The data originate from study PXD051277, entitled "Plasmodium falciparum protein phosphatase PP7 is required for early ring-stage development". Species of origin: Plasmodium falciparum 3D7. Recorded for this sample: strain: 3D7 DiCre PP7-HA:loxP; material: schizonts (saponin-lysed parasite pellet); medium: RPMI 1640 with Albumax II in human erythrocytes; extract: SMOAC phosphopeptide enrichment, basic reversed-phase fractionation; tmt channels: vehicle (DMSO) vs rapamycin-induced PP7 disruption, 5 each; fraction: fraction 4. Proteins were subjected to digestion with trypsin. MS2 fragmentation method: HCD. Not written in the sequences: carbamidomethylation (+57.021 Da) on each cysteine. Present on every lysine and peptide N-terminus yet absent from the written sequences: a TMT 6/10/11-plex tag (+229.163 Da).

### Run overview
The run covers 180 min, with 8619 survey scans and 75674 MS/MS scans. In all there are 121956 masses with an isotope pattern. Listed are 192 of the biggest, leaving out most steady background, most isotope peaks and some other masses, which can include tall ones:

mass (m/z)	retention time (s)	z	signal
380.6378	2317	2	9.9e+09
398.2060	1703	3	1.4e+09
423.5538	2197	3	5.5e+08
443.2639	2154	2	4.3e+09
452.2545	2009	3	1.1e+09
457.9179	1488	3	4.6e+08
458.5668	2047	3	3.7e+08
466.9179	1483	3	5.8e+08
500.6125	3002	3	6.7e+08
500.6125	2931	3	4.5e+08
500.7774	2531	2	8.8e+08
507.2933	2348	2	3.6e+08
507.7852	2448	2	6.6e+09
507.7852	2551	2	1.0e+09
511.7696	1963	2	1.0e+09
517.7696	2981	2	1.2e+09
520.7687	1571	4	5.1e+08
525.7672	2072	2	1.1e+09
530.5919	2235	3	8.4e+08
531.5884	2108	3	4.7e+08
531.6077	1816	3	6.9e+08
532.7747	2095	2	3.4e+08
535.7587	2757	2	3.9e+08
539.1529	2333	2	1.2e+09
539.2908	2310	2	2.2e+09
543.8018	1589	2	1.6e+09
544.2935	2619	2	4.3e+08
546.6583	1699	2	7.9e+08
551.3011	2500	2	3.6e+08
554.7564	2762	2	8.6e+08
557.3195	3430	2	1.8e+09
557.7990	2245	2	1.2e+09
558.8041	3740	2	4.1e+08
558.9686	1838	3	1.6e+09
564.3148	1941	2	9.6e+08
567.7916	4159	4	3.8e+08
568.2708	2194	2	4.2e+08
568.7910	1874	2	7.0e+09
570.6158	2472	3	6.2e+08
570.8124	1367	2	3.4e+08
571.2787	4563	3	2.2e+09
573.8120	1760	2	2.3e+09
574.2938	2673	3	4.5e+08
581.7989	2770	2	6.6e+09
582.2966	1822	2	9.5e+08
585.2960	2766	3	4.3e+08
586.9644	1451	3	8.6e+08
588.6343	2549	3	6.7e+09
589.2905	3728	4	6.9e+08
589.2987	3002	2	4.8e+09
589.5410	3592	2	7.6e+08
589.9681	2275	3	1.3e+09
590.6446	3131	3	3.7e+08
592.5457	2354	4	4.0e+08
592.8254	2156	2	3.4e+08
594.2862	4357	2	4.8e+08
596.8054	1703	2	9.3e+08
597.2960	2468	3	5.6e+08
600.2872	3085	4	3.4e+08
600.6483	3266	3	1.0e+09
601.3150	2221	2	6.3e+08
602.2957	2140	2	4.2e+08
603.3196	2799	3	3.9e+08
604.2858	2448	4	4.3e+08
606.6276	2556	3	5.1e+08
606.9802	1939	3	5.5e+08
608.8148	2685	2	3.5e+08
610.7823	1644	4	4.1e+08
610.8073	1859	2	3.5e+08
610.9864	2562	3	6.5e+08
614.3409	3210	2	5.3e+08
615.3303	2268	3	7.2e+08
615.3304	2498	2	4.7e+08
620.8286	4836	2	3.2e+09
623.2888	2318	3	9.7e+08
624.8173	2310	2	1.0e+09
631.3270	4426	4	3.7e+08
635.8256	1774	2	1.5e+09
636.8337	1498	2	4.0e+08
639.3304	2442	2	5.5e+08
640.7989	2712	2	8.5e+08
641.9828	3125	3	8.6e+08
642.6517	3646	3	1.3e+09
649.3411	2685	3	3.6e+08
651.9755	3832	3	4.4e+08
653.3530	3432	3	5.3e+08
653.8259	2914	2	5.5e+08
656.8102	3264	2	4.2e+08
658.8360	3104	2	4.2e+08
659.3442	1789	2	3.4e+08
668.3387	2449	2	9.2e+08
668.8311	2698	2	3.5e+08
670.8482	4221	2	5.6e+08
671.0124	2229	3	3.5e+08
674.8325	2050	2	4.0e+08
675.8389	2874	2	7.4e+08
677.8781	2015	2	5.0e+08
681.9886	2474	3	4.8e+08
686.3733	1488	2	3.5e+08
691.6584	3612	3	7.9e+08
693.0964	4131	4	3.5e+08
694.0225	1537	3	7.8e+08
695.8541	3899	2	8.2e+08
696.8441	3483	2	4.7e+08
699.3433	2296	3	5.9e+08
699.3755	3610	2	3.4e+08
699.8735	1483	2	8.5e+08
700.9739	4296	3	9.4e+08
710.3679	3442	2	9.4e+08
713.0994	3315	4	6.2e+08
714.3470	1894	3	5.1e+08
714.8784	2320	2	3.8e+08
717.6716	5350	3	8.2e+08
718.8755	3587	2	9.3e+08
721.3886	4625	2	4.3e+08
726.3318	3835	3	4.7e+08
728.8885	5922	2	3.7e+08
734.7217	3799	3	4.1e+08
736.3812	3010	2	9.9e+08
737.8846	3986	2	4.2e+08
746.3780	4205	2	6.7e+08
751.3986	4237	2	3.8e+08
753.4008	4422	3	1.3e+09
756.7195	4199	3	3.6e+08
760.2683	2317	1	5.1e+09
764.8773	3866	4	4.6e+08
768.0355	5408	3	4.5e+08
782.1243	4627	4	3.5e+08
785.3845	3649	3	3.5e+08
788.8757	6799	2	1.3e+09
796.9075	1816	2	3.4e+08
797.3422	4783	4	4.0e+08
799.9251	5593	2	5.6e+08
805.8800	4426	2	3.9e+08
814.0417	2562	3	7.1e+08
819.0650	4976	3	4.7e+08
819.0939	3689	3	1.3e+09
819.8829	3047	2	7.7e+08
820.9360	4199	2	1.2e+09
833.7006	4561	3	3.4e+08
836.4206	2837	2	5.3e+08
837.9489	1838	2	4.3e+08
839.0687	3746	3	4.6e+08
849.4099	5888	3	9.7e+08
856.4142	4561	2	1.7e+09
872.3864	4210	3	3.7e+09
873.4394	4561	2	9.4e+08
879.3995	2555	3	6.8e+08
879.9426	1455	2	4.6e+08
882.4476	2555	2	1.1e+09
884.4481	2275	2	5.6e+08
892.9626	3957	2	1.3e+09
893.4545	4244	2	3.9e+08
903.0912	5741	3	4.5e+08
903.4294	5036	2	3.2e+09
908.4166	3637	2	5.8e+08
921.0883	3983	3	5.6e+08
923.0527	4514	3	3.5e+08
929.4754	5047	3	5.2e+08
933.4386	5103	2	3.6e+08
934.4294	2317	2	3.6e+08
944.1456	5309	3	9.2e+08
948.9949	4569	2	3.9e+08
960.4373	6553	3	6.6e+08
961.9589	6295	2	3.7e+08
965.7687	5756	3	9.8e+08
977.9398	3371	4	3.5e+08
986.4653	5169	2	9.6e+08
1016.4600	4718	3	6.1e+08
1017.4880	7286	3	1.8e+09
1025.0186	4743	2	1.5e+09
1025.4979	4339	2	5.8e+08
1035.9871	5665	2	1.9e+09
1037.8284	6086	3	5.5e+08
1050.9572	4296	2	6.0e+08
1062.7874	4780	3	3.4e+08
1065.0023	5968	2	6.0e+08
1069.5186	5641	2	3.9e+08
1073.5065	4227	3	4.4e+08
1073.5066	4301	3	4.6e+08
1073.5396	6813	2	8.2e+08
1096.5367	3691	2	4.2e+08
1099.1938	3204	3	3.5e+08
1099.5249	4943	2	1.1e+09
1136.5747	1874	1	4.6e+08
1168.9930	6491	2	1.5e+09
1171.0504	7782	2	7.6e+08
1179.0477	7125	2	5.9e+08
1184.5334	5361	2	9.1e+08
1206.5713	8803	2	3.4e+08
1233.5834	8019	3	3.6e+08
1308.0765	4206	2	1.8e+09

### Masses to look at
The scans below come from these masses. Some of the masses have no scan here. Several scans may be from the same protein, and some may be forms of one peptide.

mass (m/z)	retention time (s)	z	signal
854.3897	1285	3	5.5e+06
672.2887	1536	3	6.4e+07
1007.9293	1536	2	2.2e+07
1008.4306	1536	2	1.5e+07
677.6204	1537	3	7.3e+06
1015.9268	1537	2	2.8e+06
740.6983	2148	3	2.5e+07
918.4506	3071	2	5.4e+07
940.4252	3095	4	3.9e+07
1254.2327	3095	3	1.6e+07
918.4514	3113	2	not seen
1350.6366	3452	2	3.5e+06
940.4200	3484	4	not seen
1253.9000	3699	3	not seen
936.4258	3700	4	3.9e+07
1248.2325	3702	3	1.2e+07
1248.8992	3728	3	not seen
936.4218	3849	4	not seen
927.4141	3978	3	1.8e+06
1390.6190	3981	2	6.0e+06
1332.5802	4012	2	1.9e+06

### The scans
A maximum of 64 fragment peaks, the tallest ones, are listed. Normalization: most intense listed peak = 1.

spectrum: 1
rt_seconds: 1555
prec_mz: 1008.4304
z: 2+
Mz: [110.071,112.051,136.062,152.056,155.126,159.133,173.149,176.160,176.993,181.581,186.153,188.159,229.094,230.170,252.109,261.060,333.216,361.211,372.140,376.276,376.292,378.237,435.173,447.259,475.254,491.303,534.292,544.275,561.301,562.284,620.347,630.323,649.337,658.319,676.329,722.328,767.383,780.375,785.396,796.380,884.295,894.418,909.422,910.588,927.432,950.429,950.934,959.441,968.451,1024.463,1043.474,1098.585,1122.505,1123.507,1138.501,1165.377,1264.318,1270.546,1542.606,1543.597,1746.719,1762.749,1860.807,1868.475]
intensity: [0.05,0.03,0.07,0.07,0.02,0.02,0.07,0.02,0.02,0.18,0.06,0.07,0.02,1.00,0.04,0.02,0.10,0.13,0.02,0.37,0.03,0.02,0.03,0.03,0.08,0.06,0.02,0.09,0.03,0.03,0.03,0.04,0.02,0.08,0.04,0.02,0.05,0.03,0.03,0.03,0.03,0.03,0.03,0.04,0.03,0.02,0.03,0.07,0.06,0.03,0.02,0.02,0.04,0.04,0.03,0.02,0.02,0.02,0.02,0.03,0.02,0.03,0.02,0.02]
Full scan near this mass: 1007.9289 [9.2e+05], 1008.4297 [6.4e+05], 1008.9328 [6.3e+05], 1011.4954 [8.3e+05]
Sequence: MNS[Phospho]NHNNNCEDK picked at isotope +1
Confidence: strong
Other possibilities: n/a
Peak identities: 110.071 is imm(H); 230.170 is tag ion; 333.216 is a(1); 361.211 is b(1); 376.276 is y(1); 447.259 is a(2); 475.254 is b(2); 491.303 is y(2); 544.275 is b(3)-H3PO4; 620.347 is y(3); 658.319 is b(4)-H3PO4; 780.375 is y(4); 894.418 is y(5); 909.422 is b(6)-H3PO4; 1122.505 is y(7); 1123.507 is y(7) 13C

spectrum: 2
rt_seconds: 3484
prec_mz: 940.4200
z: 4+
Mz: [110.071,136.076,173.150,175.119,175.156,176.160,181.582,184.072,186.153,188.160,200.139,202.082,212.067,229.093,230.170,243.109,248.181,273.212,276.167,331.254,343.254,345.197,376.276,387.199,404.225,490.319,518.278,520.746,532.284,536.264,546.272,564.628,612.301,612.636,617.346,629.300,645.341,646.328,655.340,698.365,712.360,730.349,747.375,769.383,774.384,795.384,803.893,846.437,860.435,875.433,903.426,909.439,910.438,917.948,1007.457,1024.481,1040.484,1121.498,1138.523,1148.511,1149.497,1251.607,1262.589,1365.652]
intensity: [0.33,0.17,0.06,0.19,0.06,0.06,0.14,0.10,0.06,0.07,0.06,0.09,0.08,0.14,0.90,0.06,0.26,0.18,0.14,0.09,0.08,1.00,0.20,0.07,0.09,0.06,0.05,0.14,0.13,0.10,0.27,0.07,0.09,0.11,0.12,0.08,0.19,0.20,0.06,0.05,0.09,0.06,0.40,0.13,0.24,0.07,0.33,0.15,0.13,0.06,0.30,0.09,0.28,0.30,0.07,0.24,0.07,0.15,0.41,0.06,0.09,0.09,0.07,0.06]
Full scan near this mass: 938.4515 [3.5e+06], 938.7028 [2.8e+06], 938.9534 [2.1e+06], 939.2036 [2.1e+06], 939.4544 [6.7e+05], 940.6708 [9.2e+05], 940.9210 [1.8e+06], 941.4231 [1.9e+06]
Sequence: NS[Phospho]NVEEHLRNNSIDM[Oxidation]NNSNINNYTNQQTR
Confidence: strong
Other possibilities: n/a
Peak identities: 110.071 is imm(H); 136.076 is imm(Y); 175.119 is y(1); 230.170 is tag ion; 276.167 is y(2); 387.199 is y(3)-NH3; 404.225 is y(3); 532.284 is y(4); 629.300 is y(5)-NH3; 646.328 is y(5); 730.349 is y(6)-NH3; 747.375 is y(6); 910.438 is y(7); 1007.457 is y(8)-NH3; 1024.481 is y(8); 1121.498 is y(9)-NH3; 1138.523 is y(9); 1251.607 is y(10); 1365.652 is y(11)

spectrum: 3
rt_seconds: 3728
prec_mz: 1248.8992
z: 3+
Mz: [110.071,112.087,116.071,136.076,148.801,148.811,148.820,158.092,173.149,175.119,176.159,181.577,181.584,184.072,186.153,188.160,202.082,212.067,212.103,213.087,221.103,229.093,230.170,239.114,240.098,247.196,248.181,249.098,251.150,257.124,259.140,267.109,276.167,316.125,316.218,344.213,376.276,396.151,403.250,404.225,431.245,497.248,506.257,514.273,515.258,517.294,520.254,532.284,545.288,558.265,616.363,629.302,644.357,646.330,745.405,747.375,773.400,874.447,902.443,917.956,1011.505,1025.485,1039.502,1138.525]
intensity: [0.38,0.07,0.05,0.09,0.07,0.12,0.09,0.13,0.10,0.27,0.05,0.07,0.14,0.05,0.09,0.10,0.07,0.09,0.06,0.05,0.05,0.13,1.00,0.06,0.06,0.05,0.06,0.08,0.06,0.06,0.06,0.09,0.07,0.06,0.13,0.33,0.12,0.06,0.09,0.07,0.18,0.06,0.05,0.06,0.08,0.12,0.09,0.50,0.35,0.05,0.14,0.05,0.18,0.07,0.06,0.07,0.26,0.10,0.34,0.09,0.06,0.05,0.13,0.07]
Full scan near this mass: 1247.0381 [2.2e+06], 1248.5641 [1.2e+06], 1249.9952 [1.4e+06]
Sequence: NSNVEEHLRNNS[Phospho]IDMNNSNINNYTNQQTR picked at isotope +2
Confidence: weak
Other possibilities: NSNVEEHLRNNSIDMNNS[Phospho]NINNYTNQQTR picked at isotope +2 (weak)
The fragments leave the site open.
Peak identities (best match): 110.071 is imm(H); 112.087 is imm(R-NH3); 136.076 is imm(Y); 158.092 is y(1)-NH3; 175.119 is y(1); 184.072 is SN-H2O internal; 202.082 is SN internal; 229.093 is NN internal; 230.170 is tag ion; 239.114 is EH-CO internal; 249.098 is EH-H2O internal; 251.150 is HL internal; 257.124 is QQ internal; 259.140 is y(2)-NH3; 267.109 is EH internal; 276.167 is y(2); 316.125 is NNS internal; 316.218 is a(1); 344.213 is b(1); 396.151 is EEH internal; 403.250 is a(2); 404.225 is y(3); 431.245 is b(2); 514.273 is y(4)-H2O; 515.258 is y(4)-NH3; 517.294 is a(3); 520.254 is b(7)++; 532.284 is y(4); 545.288 is b(3); 616.363 is a(4); 629.302 is y(5)-NH3; 644.357 is b(4); 646.330 is y(5); 745.405 is a(5); 747.375 is y(6); 773.400 is b(5); 874.447 is a(6); 902.443 is b(6); 1011.505 is a(7); 1039.502 is b(7); 1138.525 is y(9)

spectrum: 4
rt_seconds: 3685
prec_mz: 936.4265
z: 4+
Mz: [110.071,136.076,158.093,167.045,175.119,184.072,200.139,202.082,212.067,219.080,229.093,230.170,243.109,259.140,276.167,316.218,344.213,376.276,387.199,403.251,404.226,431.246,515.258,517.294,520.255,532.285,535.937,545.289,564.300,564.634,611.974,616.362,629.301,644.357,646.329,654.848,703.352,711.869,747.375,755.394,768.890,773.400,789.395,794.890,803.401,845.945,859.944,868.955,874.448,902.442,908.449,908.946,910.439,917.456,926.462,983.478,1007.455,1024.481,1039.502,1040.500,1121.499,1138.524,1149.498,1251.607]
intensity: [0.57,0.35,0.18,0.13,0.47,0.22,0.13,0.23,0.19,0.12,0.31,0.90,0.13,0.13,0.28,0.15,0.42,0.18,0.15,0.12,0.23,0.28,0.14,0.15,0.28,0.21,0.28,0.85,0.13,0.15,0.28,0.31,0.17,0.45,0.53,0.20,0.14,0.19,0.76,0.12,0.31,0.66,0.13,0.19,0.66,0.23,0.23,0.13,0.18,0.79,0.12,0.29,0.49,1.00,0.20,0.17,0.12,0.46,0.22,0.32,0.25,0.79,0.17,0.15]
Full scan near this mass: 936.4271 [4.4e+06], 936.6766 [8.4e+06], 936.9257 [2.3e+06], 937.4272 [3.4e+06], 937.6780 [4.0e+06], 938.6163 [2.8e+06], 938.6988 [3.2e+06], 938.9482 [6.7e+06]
Compared with scan 2, this peptide measures about 15.97 Da lighter. Recurring here: scan 2's y(3), y(4), y(5), y(6), y(7), y(8), y(9) and y(10).
Sequence: NSNVEEHLRNNS[Phospho]IDMNNSNINNYTNQQTR
Confidence: strong
Other possibilities: n/a
Peak identities: 110.071 is imm(H); 136.076 is imm(Y); 158.093 is y(1)-NH3; 175.119 is y(1); 184.072 is SN-H2O internal; 202.082 is SN internal; 229.093 is NN internal; 230.170 is tag ion; 243.109 is NQ internal; 259.140 is y(2)-NH3; 276.167 is y(2); 316.218 is a(1); 344.213 is b(1); 387.199 is y(3)-NH3; 403.251 is a(2); 404.226 is y(3); 431.246 is b(2); 515.258 is y(4)-NH3; 517.294 is a(3); 520.255 is b(7)++; 532.285 is y(4); 545.289 is b(3); 616.362 is a(4); 629.301 is y(5)-NH3; 644.357 is b(4); 646.329 is y(5); 654.848 is b(9)++; 703.352 is b(10)-NH3++; 711.869 is b(10)++; 747.375 is y(6); 755.394 is b(5)-H2O; 768.890 is b(11)++; 773.400 is b(5); 803.401 is b(12)-H3PO4++; 859.944 is b(13)-H3PO4++; 874.448 is a(6); 902.442 is b(6); 910.439 is y(7); 917.456 is b(14)-H3PO4++; 1007.455 is y(8)-NH3; 1024.481 is y(8); 1039.502 is b(7); 1121.499 is y(9)-NH3; 1138.524 is y(9); 1251.607 is y(10)

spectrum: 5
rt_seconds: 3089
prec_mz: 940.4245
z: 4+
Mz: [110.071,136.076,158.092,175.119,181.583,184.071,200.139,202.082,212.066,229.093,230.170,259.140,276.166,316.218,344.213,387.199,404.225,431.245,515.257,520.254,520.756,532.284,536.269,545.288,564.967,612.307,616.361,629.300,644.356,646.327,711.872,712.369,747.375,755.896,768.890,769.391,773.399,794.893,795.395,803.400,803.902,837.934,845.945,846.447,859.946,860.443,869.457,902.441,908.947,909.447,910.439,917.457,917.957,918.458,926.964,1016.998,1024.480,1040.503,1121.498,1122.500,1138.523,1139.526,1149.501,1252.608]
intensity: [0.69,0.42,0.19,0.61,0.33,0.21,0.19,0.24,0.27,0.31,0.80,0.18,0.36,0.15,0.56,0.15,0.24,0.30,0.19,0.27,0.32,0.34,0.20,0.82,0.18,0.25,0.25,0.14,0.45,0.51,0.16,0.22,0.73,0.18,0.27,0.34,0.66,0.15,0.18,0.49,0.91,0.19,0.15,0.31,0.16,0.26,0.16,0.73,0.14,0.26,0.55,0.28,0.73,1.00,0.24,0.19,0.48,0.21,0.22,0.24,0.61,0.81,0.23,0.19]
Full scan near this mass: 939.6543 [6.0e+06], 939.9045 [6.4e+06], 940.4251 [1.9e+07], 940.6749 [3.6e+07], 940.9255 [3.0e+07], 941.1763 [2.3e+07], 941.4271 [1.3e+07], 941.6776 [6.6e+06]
The same precursor as scan 2, but 7 min earlier. A modification may sit on another residue here, which would move the fragments between the two sites. Recurring here: scan 2's y(2), y(3), y(4), y(5), y(6), y(7), y(8) and y(9).
Sequence: NSNVEEHLRNNS[Phospho]IDM[Oxidation]NNSNINNYTNQQTR
Confidence: very strong
Other possibilities: n/a
Peak identities: 110.071 is imm(H); 136.076 is imm(Y); 158.092 is y(1)-NH3; 175.119 is y(1); 184.071 is SN-H2O internal; 202.082 is SN internal; 229.093 is NN internal; 230.170 is tag ion; 259.140 is y(2)-NH3; 276.166 is y(2); 316.218 is a(1); 344.213 is b(1); 387.199 is y(3)-NH3; 404.225 is y(3); 431.245 is b(2); 515.257 is y(4)-NH3; 520.254 is b(7)++; 520.756 is b(7)++ 13C; 532.284 is y(4); 545.288 is b(3); 616.361 is a(4); 629.300 is y(5)-NH3; 644.356 is b(4); 646.327 is y(5); 711.872 is b(10)++; 712.369 is b(10)++ 13C; 747.375 is y(6); 768.890 is b(11)++; 769.391 is b(11)++ 13C; 773.399 is b(5); 803.400 is b(12)-H3PO4++; 803.902 is b(12)-H3PO4++ 13C; 859.946 is b(13)-H3PO4++; 860.443 is b(13)-H3PO4++ 13C; 902.441 is b(6); 910.439 is y(7); 917.457 is b(14)-H3PO4++; 1024.480 is y(8); 1121.498 is y(9)-NH3; 1122.500 is y(9)-NH3 13C; 1138.523 is y(9); 1139.526 is y(9) 13C

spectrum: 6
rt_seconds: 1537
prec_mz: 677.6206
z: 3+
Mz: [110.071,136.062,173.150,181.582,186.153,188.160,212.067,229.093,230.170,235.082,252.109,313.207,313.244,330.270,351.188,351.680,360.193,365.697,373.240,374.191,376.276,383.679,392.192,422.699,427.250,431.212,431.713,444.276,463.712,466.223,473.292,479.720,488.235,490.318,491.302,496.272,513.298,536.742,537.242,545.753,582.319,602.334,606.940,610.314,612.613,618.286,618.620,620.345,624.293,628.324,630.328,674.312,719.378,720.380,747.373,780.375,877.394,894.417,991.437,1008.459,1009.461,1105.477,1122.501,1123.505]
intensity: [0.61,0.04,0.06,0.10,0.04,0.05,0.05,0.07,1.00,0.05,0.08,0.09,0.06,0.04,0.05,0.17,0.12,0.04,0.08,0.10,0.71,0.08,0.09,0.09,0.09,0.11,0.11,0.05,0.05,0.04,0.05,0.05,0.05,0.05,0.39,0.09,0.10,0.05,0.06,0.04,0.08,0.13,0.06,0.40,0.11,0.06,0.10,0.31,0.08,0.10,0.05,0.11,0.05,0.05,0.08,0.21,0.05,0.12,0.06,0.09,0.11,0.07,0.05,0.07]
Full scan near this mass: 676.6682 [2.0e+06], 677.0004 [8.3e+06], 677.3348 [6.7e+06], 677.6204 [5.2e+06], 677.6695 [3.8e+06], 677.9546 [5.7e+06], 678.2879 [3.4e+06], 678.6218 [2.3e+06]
Sequence: M[Oxidation]NS[Phospho]NHNNNCEDK
Confidence: very strong
Other possibilities: n/a
Peak identities: 110.071 is imm(H); 230.170 is tag ion; 376.276 is y(1); 427.250 is b(2)-CH4SO; 473.292 is y(2)-H2O; 491.302 is y(2); 602.334 is y(3)-H2O; 620.345 is y(3); 674.312 is b(4)-H3PO4; 780.375 is y(4); 877.394 is y(5)-NH3; 894.417 is y(5); 991.437 is y(6)-NH3; 1008.459 is y(6); 1009.461 is y(6) 13C; 1105.477 is y(7)-NH3; 1122.501 is y(7); 1123.505 is y(7) 13C

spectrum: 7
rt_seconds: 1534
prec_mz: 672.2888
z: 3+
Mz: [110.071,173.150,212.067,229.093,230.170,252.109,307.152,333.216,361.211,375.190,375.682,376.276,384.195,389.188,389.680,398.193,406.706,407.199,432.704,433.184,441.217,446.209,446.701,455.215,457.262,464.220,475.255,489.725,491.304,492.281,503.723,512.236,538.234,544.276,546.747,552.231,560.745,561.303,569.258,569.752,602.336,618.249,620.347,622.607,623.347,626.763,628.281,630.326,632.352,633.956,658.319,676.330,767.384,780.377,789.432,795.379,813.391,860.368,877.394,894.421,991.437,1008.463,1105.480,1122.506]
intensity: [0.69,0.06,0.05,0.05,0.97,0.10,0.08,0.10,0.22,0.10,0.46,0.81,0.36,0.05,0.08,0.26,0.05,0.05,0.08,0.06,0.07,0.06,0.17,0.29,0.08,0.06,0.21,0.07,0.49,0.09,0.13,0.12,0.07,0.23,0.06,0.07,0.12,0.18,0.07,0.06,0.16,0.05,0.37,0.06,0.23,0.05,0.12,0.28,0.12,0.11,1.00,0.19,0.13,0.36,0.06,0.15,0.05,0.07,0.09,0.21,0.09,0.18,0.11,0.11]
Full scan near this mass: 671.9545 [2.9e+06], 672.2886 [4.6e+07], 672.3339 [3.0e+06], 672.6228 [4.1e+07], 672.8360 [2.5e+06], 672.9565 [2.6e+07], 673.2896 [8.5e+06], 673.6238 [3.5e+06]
Against scan 6, the neutral mass is about 16.00 Da lighter. The peaks in common include that scan's y(1), y(2), y(3), y(4), y(5), y(6) and y(7).
Sequence: MNS[Phospho]NHNNNCEDK
Confidence: very strong
Other possibilities: n/a
Peak identities: 110.071 is imm(H); 229.093 is NN internal; 230.170 is tag ion; 252.109 is NH internal; 333.216 is a(1); 361.211 is b(1); 376.276 is y(1); 398.193 is b(5)-H3PO4++; 455.215 is b(6)-H3PO4++; 475.255 is b(2); 491.304 is y(2); 512.236 is b(7)-H3PO4++; 544.276 is b(3)-H3PO4; 569.258 is b(8)-H3PO4++; 602.336 is y(3)-H2O; 618.249 is b(8)++; 620.347 is y(3); 658.319 is b(4)-H3PO4; 780.377 is y(4); 795.379 is b(5)-H3PO4; 877.394 is y(5)-NH3; 894.421 is y(5); 991.437 is y(6)-NH3; 1008.463 is y(6); 1105.480 is y(7)-NH3; 1122.506 is y(7)

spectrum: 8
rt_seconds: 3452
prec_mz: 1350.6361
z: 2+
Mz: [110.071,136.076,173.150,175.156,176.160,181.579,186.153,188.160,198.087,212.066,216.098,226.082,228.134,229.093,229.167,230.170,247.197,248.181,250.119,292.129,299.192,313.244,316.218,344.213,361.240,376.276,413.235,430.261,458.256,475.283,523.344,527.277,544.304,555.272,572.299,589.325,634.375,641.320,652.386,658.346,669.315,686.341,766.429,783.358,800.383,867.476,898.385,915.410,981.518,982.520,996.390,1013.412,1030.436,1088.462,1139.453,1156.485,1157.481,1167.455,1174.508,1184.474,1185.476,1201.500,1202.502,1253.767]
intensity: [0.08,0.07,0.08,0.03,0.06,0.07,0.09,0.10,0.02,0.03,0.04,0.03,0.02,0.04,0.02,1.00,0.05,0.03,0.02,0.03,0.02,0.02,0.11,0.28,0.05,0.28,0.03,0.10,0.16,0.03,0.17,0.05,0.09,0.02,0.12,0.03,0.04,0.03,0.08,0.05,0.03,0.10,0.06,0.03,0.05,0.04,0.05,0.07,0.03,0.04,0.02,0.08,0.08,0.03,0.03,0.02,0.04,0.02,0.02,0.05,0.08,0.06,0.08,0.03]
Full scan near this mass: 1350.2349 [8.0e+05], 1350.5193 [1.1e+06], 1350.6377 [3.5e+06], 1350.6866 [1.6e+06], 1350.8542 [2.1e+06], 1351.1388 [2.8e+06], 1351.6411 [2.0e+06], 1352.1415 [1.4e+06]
Sequence: NNNNNDDGNINYQNTNEFK
Confidence: very strong
Other possibilities: n/a
Peak identities: 136.076 is imm(Y); 198.087 is NT-H2O internal; 216.098 is NT internal; 228.134 is NI internal; 229.093 is NN internal; 230.170 is tag ion; 292.129 is YQ internal; 316.218 is a(1); 344.213 is b(1); 376.276 is y(1); 430.261 is a(2); 458.256 is b(2); 523.344 is y(2); 544.304 is a(3); 555.272 is b(3)-NH3; 572.299 is b(3); 634.375 is y(3)-H2O; 652.386 is y(3); 658.346 is a(4); 669.315 is b(4)-NH3; 686.341 is b(4); 766.429 is y(4); 783.358 is b(5)-NH3; 800.383 is b(5); 867.476 is y(5); 898.385 is b(6)-NH3; 915.410 is b(6); 981.518 is y(6); 982.520 is y(6) 13C; 1013.412 is b(7)-NH3; 1030.436 is b(7); 1184.474 is b(9)-NH3; 1201.500 is b(9); 1202.502 is b(9) 13C

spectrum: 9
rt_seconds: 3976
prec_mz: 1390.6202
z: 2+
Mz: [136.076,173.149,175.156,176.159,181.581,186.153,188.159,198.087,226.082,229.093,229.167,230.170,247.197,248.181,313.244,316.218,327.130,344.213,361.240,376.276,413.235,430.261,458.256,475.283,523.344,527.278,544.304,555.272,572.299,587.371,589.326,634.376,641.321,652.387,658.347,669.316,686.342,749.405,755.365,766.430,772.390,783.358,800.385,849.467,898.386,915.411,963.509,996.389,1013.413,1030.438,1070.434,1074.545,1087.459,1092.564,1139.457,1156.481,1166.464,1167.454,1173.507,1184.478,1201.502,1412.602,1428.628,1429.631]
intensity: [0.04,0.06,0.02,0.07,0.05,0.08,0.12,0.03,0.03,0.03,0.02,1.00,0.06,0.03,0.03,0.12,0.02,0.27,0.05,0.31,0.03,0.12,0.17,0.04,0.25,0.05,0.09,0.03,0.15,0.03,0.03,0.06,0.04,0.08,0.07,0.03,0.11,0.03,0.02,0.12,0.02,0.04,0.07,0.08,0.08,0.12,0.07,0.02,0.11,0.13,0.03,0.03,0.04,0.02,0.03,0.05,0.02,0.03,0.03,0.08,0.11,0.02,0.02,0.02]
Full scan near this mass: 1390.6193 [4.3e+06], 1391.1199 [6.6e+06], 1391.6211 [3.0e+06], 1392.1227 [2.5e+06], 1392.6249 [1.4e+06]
Relative to scan 8, this peptide measures about 79.97 Da heavier. Shared peaks include that scan's b(5), b(6), b(7), b(9), y(1), y(2), y(3) and y(4).
Sequence: NNNNNDDGNINYQNT[Phospho]NEFK
Confidence: strong
Other possibilities: NNNNNDDGNINY[Phospho]QNTNEFK (very weak)
The fragments leave the site open.
Peak identities (best match): 136.076 is imm(Y); 229.093 is NN internal; 230.170 is tag ion; 316.218 is a(1); 344.213 is b(1); 376.276 is y(1); 430.261 is a(2); 458.256 is b(2); 523.344 is y(2); 544.304 is a(3); 555.272 is b(3)-NH3; 572.299 is b(3); 634.376 is y(3)-H2O; 652.387 is y(3); 658.347 is a(4); 669.316 is b(4)-NH3; 686.342 is b(4); 749.405 is y(4)-NH3; 766.430 is y(4); 772.390 is a(5); 783.358 is b(5)-NH3; 800.385 is b(5); 849.467 is y(5)-H3PO4; 898.386 is b(6)-NH3; 915.411 is b(6); 963.509 is y(6)-H3PO4; 1013.413 is b(7)-NH3; 1030.438 is b(7); 1070.434 is b(8)-NH3; 1087.459 is b(8); 1173.507 is a(9); 1184.478 is b(9)-NH3; 1201.502 is b(9); 1428.628 is b(11); 1429.631 is b(11) 13C

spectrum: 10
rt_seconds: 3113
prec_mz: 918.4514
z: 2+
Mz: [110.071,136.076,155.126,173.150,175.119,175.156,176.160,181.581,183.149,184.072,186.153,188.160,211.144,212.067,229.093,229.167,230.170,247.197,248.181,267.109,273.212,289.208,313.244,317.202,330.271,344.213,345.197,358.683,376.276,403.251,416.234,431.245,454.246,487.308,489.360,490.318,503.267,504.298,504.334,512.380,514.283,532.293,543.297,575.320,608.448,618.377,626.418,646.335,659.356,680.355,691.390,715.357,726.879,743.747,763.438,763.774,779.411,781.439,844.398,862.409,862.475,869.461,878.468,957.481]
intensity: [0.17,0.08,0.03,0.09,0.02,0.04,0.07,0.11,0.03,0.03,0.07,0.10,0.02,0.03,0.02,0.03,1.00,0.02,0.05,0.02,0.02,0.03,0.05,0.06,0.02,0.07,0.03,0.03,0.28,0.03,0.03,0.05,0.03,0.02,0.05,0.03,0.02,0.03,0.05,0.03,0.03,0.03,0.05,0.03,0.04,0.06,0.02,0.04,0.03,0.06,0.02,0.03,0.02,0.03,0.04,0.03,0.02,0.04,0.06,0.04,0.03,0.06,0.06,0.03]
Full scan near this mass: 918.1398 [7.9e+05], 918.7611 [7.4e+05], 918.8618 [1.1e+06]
Sequence: SNTNS[Phospho]ELYNQK
Confidence: very strong
Other possibilities: n/a
Peak identities: 136.076 is imm(Y); 230.170 is tag ion; 289.208 is a(1); 317.202 is b(1); 376.276 is y(1); 403.251 is a(2); 431.245 is b(2); 487.308 is y(2)-NH3; 504.298 is a(3); 504.334 is y(2); 514.283 is b(3)-H2O; 532.293 is b(3); 618.377 is y(3); 646.335 is b(4); 715.357 is b(5)-H3PO4; 781.439 is y(4); 844.398 is b(6)-H3PO4; 869.461 is precursor-H3PO4++; 957.481 is b(7)-H3PO4

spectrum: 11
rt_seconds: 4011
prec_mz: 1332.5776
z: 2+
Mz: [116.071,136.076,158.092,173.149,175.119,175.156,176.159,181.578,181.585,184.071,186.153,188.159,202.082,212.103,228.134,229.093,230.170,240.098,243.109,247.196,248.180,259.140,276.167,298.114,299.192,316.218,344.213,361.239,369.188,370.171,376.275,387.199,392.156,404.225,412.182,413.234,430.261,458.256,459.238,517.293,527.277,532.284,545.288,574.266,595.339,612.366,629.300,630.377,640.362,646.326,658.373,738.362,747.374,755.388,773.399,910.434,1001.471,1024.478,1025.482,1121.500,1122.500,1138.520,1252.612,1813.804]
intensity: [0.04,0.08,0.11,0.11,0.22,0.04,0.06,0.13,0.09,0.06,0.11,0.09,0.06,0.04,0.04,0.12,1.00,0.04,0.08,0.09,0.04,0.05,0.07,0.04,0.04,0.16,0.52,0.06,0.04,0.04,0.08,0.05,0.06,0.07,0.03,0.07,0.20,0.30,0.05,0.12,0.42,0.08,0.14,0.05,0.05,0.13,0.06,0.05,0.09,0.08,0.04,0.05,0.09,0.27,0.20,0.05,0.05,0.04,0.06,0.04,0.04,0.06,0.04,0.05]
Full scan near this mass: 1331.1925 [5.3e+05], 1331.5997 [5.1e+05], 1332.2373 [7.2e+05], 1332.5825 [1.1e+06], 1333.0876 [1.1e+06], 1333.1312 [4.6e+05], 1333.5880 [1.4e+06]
Relative to scan 4, the neutral mass is about 1078.54 Da lighter. The peaks in common include scan 4's y(2), y(3), y(4), y(5), y(6), y(7), y(8) and y(9).
Sequence: NNSIDMNNS[Phospho]NINNYTNQQTR
Confidence: strong
Other possibilities: n/a
Peak identities: 136.076 is imm(Y); 158.092 is y(1)-NH3; 175.119 is y(1); 184.071 is NS-H2O internal; 202.082 is NS internal; 228.134 is NI internal; 229.093 is NN internal; 230.170 is tag ion; 243.109 is NQ internal; 259.140 is y(2)-NH3; 276.167 is y(2); 316.218 is a(1); 344.213 is b(1); 387.199 is y(3)-NH3; 392.156 is NNY internal; 404.225 is y(3); 430.261 is a(2); 458.256 is b(2); 517.293 is a(3); 527.277 is b(3)-H2O; 532.284 is y(4); 545.288 is b(3); 629.300 is y(5)-NH3; 630.377 is a(4); 640.362 is b(4)-H2O; 646.326 is y(5); 658.373 is b(4); 747.374 is y(6); 755.388 is b(5)-H2O; 773.399 is b(5); 910.434 is y(7); 1024.478 is y(8); 1121.500 is y(9)-NH3; 1122.500 is y(9)-NH3 13C; 1138.520 is y(9)

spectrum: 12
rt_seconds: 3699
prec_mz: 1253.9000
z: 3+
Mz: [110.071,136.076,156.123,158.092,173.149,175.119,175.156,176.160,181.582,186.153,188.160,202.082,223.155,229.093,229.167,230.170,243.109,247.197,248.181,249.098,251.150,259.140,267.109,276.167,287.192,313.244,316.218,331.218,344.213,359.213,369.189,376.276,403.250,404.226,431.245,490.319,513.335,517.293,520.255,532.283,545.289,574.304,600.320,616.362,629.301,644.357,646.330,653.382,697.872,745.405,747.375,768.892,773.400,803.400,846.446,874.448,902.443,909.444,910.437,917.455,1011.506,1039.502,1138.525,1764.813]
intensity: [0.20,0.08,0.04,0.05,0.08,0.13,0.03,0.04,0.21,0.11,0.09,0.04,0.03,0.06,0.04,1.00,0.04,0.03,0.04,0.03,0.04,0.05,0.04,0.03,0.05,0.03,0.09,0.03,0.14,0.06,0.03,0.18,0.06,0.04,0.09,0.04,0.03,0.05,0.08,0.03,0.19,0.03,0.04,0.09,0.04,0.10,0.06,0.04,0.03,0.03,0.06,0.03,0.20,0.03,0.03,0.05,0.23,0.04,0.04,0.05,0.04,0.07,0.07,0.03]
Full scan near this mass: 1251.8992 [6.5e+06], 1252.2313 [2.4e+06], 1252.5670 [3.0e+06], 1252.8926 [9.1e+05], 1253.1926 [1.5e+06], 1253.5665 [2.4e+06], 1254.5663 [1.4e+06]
Sequence: NSNVEEHLRNNS[Phospho]IDM[Oxidation]NNSNINNYTNQQTR picked at isotope +1
Confidence: very strong
Other possibilities: n/a
Peak identities: 110.071 is imm(H); 136.076 is imm(Y); 158.092 is y(1)-NH3; 175.119 is y(1); 202.082 is SN internal; 223.155 is HL-CO internal; 229.093 is NN internal; 230.170 is tag ion; 243.109 is NQ internal; 249.098 is EH-H2O internal; 251.150 is HL internal; 259.140 is y(2)-NH3; 267.109 is EH internal; 276.167 is y(2); 316.218 is a(1); 344.213 is b(1); 403.250 is a(2); 404.226 is y(3); 431.245 is b(2); 517.293 is a(3); 520.255 is b(7)++; 532.283 is y(4); 545.289 is b(3); 616.362 is a(4); 629.301 is y(5)-NH3; 644.357 is b(4); 646.330 is y(5); 745.405 is a(5); 747.375 is y(6); 768.892 is b(11)++; 773.400 is b(5); 803.400 is b(12)-H3PO4++; 874.448 is a(6); 902.443 is b(6); 910.437 is y(7); 917.455 is b(14)-H3PO4++; 1011.506 is a(7); 1039.502 is b(7); 1138.525 is y(9)

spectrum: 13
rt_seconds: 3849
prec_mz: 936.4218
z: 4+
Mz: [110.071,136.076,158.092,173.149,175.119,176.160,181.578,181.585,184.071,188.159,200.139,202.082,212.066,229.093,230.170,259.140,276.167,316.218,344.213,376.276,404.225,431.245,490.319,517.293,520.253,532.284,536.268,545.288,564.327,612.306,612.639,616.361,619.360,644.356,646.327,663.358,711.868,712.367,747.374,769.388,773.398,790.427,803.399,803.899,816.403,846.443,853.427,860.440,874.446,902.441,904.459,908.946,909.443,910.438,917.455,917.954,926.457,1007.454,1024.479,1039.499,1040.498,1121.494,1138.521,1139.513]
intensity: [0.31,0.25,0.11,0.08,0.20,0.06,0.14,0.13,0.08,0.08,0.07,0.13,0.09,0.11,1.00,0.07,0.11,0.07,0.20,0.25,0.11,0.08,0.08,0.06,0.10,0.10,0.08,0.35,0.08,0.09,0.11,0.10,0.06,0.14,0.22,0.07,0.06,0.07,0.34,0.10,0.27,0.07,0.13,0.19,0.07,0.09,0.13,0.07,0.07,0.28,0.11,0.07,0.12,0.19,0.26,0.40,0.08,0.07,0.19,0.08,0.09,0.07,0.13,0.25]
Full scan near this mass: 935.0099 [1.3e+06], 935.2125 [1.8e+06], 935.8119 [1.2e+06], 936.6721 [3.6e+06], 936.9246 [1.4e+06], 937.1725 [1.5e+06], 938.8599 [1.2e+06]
The same precursor as scan 4, but 3 min later. The peaks in common include scan 4's y(2), y(3), y(4), y(5), y(6), y(7), y(8) and y(9).
Sequence: NSNVEEHLRNNS[Phospho]IDMNNSNINNYTNQQTR
Confidence: strong
Other possibilities: n/a
Peak identities: 110.071 is imm(H); 136.076 is imm(Y); 158.092 is y(1)-NH3; 175.119 is y(1); 184.071 is SN-H2O internal; 202.082 is SN internal; 229.093 is NN internal; 230.170 is tag ion; 259.140 is y(2)-NH3; 276.167 is y(2); 316.218 is a(1); 344.213 is b(1); 404.225 is y(3); 431.245 is b(2); 517.293 is a(3); 520.253 is b(7)++; 532.284 is y(4); 545.288 is b(3); 616.361 is a(4); 644.356 is b(4); 646.327 is y(5); 711.868 is b(10)++; 712.367 is b(10)++ 13C; 747.374 is y(6); 773.398 is b(5); 803.399 is b(12)-H3PO4++; 803.899 is b(12)-H3PO4++ 13C; 874.446 is a(6); 902.441 is b(6); 910.438 is y(7); 917.455 is b(14)-H3PO4++; 917.954 is b(14)-H3PO4++ 13C; 1007.454 is y(8)-NH3; 1024.479 is y(8); 1039.499 is b(7); 1040.498 is b(7) 13C; 1121.494 is y(9)-NH3; 1138.521 is y(9)

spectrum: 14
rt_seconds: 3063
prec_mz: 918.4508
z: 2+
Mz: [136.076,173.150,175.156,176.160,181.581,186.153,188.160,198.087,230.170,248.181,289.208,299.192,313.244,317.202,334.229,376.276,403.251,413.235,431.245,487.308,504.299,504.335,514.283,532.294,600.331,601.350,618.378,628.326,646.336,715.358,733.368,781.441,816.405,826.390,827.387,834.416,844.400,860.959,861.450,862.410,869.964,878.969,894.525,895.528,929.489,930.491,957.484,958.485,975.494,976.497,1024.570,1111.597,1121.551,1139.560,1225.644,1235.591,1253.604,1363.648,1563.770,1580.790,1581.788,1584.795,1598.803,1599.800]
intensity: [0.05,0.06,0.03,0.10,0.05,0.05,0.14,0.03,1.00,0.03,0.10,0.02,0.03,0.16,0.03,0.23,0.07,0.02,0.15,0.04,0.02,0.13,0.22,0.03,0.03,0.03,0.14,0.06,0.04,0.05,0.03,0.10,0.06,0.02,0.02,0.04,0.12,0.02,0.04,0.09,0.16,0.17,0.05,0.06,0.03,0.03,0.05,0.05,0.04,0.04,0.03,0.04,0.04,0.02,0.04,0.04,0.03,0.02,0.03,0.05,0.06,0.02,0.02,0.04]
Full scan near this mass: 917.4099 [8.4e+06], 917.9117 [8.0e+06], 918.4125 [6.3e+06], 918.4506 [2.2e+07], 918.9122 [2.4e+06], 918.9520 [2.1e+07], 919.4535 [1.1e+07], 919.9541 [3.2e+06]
The same precursor as scan 10. Shared peaks include scan 10's b(1), b(2), b(3), b(4), y(1), y(2), y(3) and y(4).
Sequence: SNTNS[Phospho]ELYNQK
Confidence: strong
Other possibilities: SNTNSELY[Phospho]NQK (very weak)
The fragments leave the site open.
Peak identities (best match): 136.076 is imm(Y); 230.170 is tag ion; 289.208 is a(1); 317.202 is b(1); 376.276 is y(1); 403.251 is a(2); 413.235 is b(2)-H2O; 431.245 is b(2); 487.308 is y(2)-NH3; 504.299 is a(3); 504.335 is y(2); 514.283 is b(3)-H2O; 532.294 is b(3); 601.350 is y(3)-NH3; 618.378 is y(3); 628.326 is b(4)-H2O; 646.336 is b(4); 715.358 is b(5)-H3PO4; 781.441 is y(4); 844.400 is b(6)-H3PO4; 894.525 is y(5); 895.528 is y(5) 13C; 957.484 is b(7)-H3PO4; 958.485 is b(7)-H3PO4 13C

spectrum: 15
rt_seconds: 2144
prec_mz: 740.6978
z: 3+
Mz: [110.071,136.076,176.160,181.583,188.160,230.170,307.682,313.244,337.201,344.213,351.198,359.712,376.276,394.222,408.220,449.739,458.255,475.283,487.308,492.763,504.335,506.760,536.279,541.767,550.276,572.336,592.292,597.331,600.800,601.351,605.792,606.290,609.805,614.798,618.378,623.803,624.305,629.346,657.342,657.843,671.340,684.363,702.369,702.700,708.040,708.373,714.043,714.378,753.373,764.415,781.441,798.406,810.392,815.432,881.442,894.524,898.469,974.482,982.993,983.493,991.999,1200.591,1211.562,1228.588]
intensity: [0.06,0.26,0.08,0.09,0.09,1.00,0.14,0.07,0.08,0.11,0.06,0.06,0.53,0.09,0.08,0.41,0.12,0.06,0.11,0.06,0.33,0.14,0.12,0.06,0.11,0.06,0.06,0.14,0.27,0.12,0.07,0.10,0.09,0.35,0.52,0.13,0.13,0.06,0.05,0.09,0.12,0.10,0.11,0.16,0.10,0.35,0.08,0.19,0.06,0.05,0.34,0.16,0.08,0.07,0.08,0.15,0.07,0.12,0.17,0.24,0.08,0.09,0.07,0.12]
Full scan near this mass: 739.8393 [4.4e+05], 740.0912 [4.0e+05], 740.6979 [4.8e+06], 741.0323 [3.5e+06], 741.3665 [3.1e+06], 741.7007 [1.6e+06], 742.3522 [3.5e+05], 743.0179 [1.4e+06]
Relative to scan 10, this peptide measures about 384.18 Da heavier. The peaks in common include that scan's y(1), y(2), y(3) and y(4). Moved by the same mass: scan 10's b(2) to 815.432 (b(5) here).
Sequence: NNRSNT[Phospho]NSELYNQK
Confidence: very strong
Other possibilities: n/a
Peak identities: 136.076 is imm(Y); 230.170 is tag ion; 307.682 is b(3)++; 344.213 is b(1); 351.198 is b(4)++; 376.276 is y(1); 408.220 is b(5)++; 449.739 is b(6)-H3PO4++; 458.255 is b(2); 487.308 is y(2)-NH3; 504.335 is y(2); 506.760 is b(7)-H3PO4++; 550.276 is b(8)-H3PO4++; 597.331 is b(3)-NH3; 601.351 is y(3)-NH3; 614.798 is b(9)-H3PO4++; 618.378 is y(3); 671.340 is b(10)-H3PO4++; 684.363 is b(4)-NH3; 708.040 is precursor-H3PO4+++; 764.415 is y(4)-NH3; 781.441 is y(4); 798.406 is b(5)-NH3; 815.432 is b(5); 894.524 is y(5); 898.469 is b(6)-H3PO4; 1228.588 is b(9)-H3PO4

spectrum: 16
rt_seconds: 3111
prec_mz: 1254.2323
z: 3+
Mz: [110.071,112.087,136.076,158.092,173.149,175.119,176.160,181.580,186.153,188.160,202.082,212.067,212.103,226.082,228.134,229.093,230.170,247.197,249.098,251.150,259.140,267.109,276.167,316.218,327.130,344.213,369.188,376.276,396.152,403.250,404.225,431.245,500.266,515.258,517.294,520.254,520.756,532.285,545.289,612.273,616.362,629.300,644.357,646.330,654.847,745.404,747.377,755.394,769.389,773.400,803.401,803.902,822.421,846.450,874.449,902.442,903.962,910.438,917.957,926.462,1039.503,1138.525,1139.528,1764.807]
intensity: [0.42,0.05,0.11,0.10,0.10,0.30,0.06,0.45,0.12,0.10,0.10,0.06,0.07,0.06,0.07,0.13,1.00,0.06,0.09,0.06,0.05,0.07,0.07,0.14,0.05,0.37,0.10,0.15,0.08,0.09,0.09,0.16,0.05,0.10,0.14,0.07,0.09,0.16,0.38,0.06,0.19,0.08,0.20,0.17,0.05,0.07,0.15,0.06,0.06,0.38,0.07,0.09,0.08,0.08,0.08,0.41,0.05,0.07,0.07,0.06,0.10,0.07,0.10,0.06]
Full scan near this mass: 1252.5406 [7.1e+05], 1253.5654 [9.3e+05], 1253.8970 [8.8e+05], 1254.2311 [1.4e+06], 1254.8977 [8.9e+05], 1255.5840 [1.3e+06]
Sequence: NSNVEEHLRNNSIDM[Oxidation]NNS[Phospho]NINNYTNQQTR picked at isotope +2
Confidence: weak
Other possibilities: NSNVEEHLRNNS[Phospho]IDM[Oxidation]NNSNINNYTNQQTR picked at isotope +2 (weak)
The fragments leave the site open.
Peak identities (best match): 110.071 is imm(H); 112.087 is imm(R-NH3); 136.076 is imm(Y); 158.092 is y(1)-NH3; 175.119 is y(1); 202.082 is SN internal; 228.134 is NI internal; 229.093 is NN internal; 230.170 is tag ion; 249.098 is EH-H2O internal; 251.150 is HL internal; 259.140 is y(2)-NH3; 267.109 is EH internal; 276.167 is y(2); 316.218 is a(1); 344.213 is b(1); 396.152 is EEH internal; 403.250 is a(2); 404.225 is y(3); 431.245 is b(2); 515.258 is y(4)-NH3; 517.294 is a(3); 520.254 is b(7)++; 520.756 is b(7)++ 13C; 532.285 is y(4); 545.289 is b(3); 616.362 is a(4); 629.300 is y(5)-NH3; 644.357 is b(4); 646.330 is y(5); 654.847 is b(9)++; 745.404 is a(5); 747.377 is y(6); 755.394 is b(5)-H2O; 773.400 is b(5); 803.401 is b(12)-H2O++; 803.902 is b(12)-H2O++ 13C; 874.449 is a(6); 902.442 is b(6); 910.438 is y(7); 926.462 is b(14)++; 1039.503 is b(7); 1138.525 is y(9); 1139.528 is y(9) 13C

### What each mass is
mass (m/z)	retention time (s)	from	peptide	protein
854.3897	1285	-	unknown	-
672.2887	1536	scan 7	MNS[Phospho]NHNNNCEDK	Eukaryotic translation initation factor 4 gamma (C0H5B1)
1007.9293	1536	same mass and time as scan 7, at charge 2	MNS[Phospho]NHNNNCEDK	Eukaryotic translation initation factor 4 gamma (C0H5B1)
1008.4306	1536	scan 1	MNS[Phospho]NHNNNCEDK picked at isotope +1	Eukaryotic translation initation factor 4 gamma (C0H5B1)
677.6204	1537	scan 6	M[Oxidation]NS[Phospho]NHNNNCEDK	Eukaryotic translation initation factor 4 gamma (C0H5B1)
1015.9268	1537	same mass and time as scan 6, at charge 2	M[Oxidation]NS[Phospho]NHNNNCEDK	Eukaryotic translation initation factor 4 gamma (C0H5B1)
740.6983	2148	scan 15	NNRSNT[Phospho]NSELYNQK	Eukaryotic translation initation factor 4 gamma (C0H5B1)
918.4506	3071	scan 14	SNTNS[Phospho]ELYNQK (site uncertain)	Eukaryotic translation initation factor 4 gamma (C0H5B1)
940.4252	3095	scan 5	NSNVEEHLRNNS[Phospho]IDM[Oxidation]NNSNINNYTNQQTR	Eukaryotic translation initation factor 4 gamma (C0H5B1)
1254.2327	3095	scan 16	NSNVEEHLRNNSIDM[Oxidation]NNS[Phospho]NINNYTNQQTR picked at isotope +2 (site uncertain)	Eukaryotic translation initation factor 4 gamma (C0H5B1)
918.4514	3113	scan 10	SNTNS[Phospho]ELYNQK	Eukaryotic translation initation factor 4 gamma (C0H5B1)
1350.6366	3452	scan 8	NNNNNDDGNINYQNTNEFK	Eukaryotic translation initation factor 4 gamma (C0H5B1)
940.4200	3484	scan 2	NS[Phospho]NVEEHLRNNSIDM[Oxidation]NNSNINNYTNQQTR	Eukaryotic translation initation factor 4 gamma (C0H5B1)
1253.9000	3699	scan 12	NSNVEEHLRNNS[Phospho]IDM[Oxidation]NNSNINNYTNQQTR picked at isotope +1	Eukaryotic translation initation factor 4 gamma (C0H5B1)
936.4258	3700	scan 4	NSNVEEHLRNNS[Phospho]IDMNNSNINNYTNQQTR	Eukaryotic translation initation factor 4 gamma (C0H5B1)
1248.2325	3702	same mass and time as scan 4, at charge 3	NSNVEEHLRNNS[Phospho]IDMNNSNINNYTNQQTR	Eukaryotic translation initation factor 4 gamma (C0H5B1)
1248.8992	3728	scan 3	NSNVEEHLRNNS[Phospho]IDMNNSNINNYTNQQTR picked at isotope +2 (site uncertain)	Eukaryotic translation initation factor 4 gamma (C0H5B1)
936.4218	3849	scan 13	NSNVEEHLRNNS[Phospho]IDMNNSNINNYTNQQTR	Eukaryotic translation initation factor 4 gamma (C0H5B1)
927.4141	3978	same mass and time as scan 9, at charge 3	NNNNNDDGNINYQNT[Phospho]NEFK (site uncertain)	Eukaryotic translation initation factor 4 gamma (C0H5B1)
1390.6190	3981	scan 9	NNNNNDDGNINYQNT[Phospho]NEFK (site uncertain)	Eukaryotic translation initation factor 4 gamma (C0H5B1)
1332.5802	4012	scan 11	NNSIDMNNS[Phospho]NINNYTNQQTR	Eukaryotic translation initation factor 4 gamma (C0H5B1)

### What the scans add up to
- Scans 1, 2, 3, 4, 5, 6, 7, 8, 9, 10, 11, 12, 13, 14, 15 and 16: 6 peptides of Eukaryotic translation initation factor 4 gamma (PF3D7_1312900, C0H5B1). These scans cover residues 46-59, 64-75, 255-273 and 305-333 of its 1255 residues.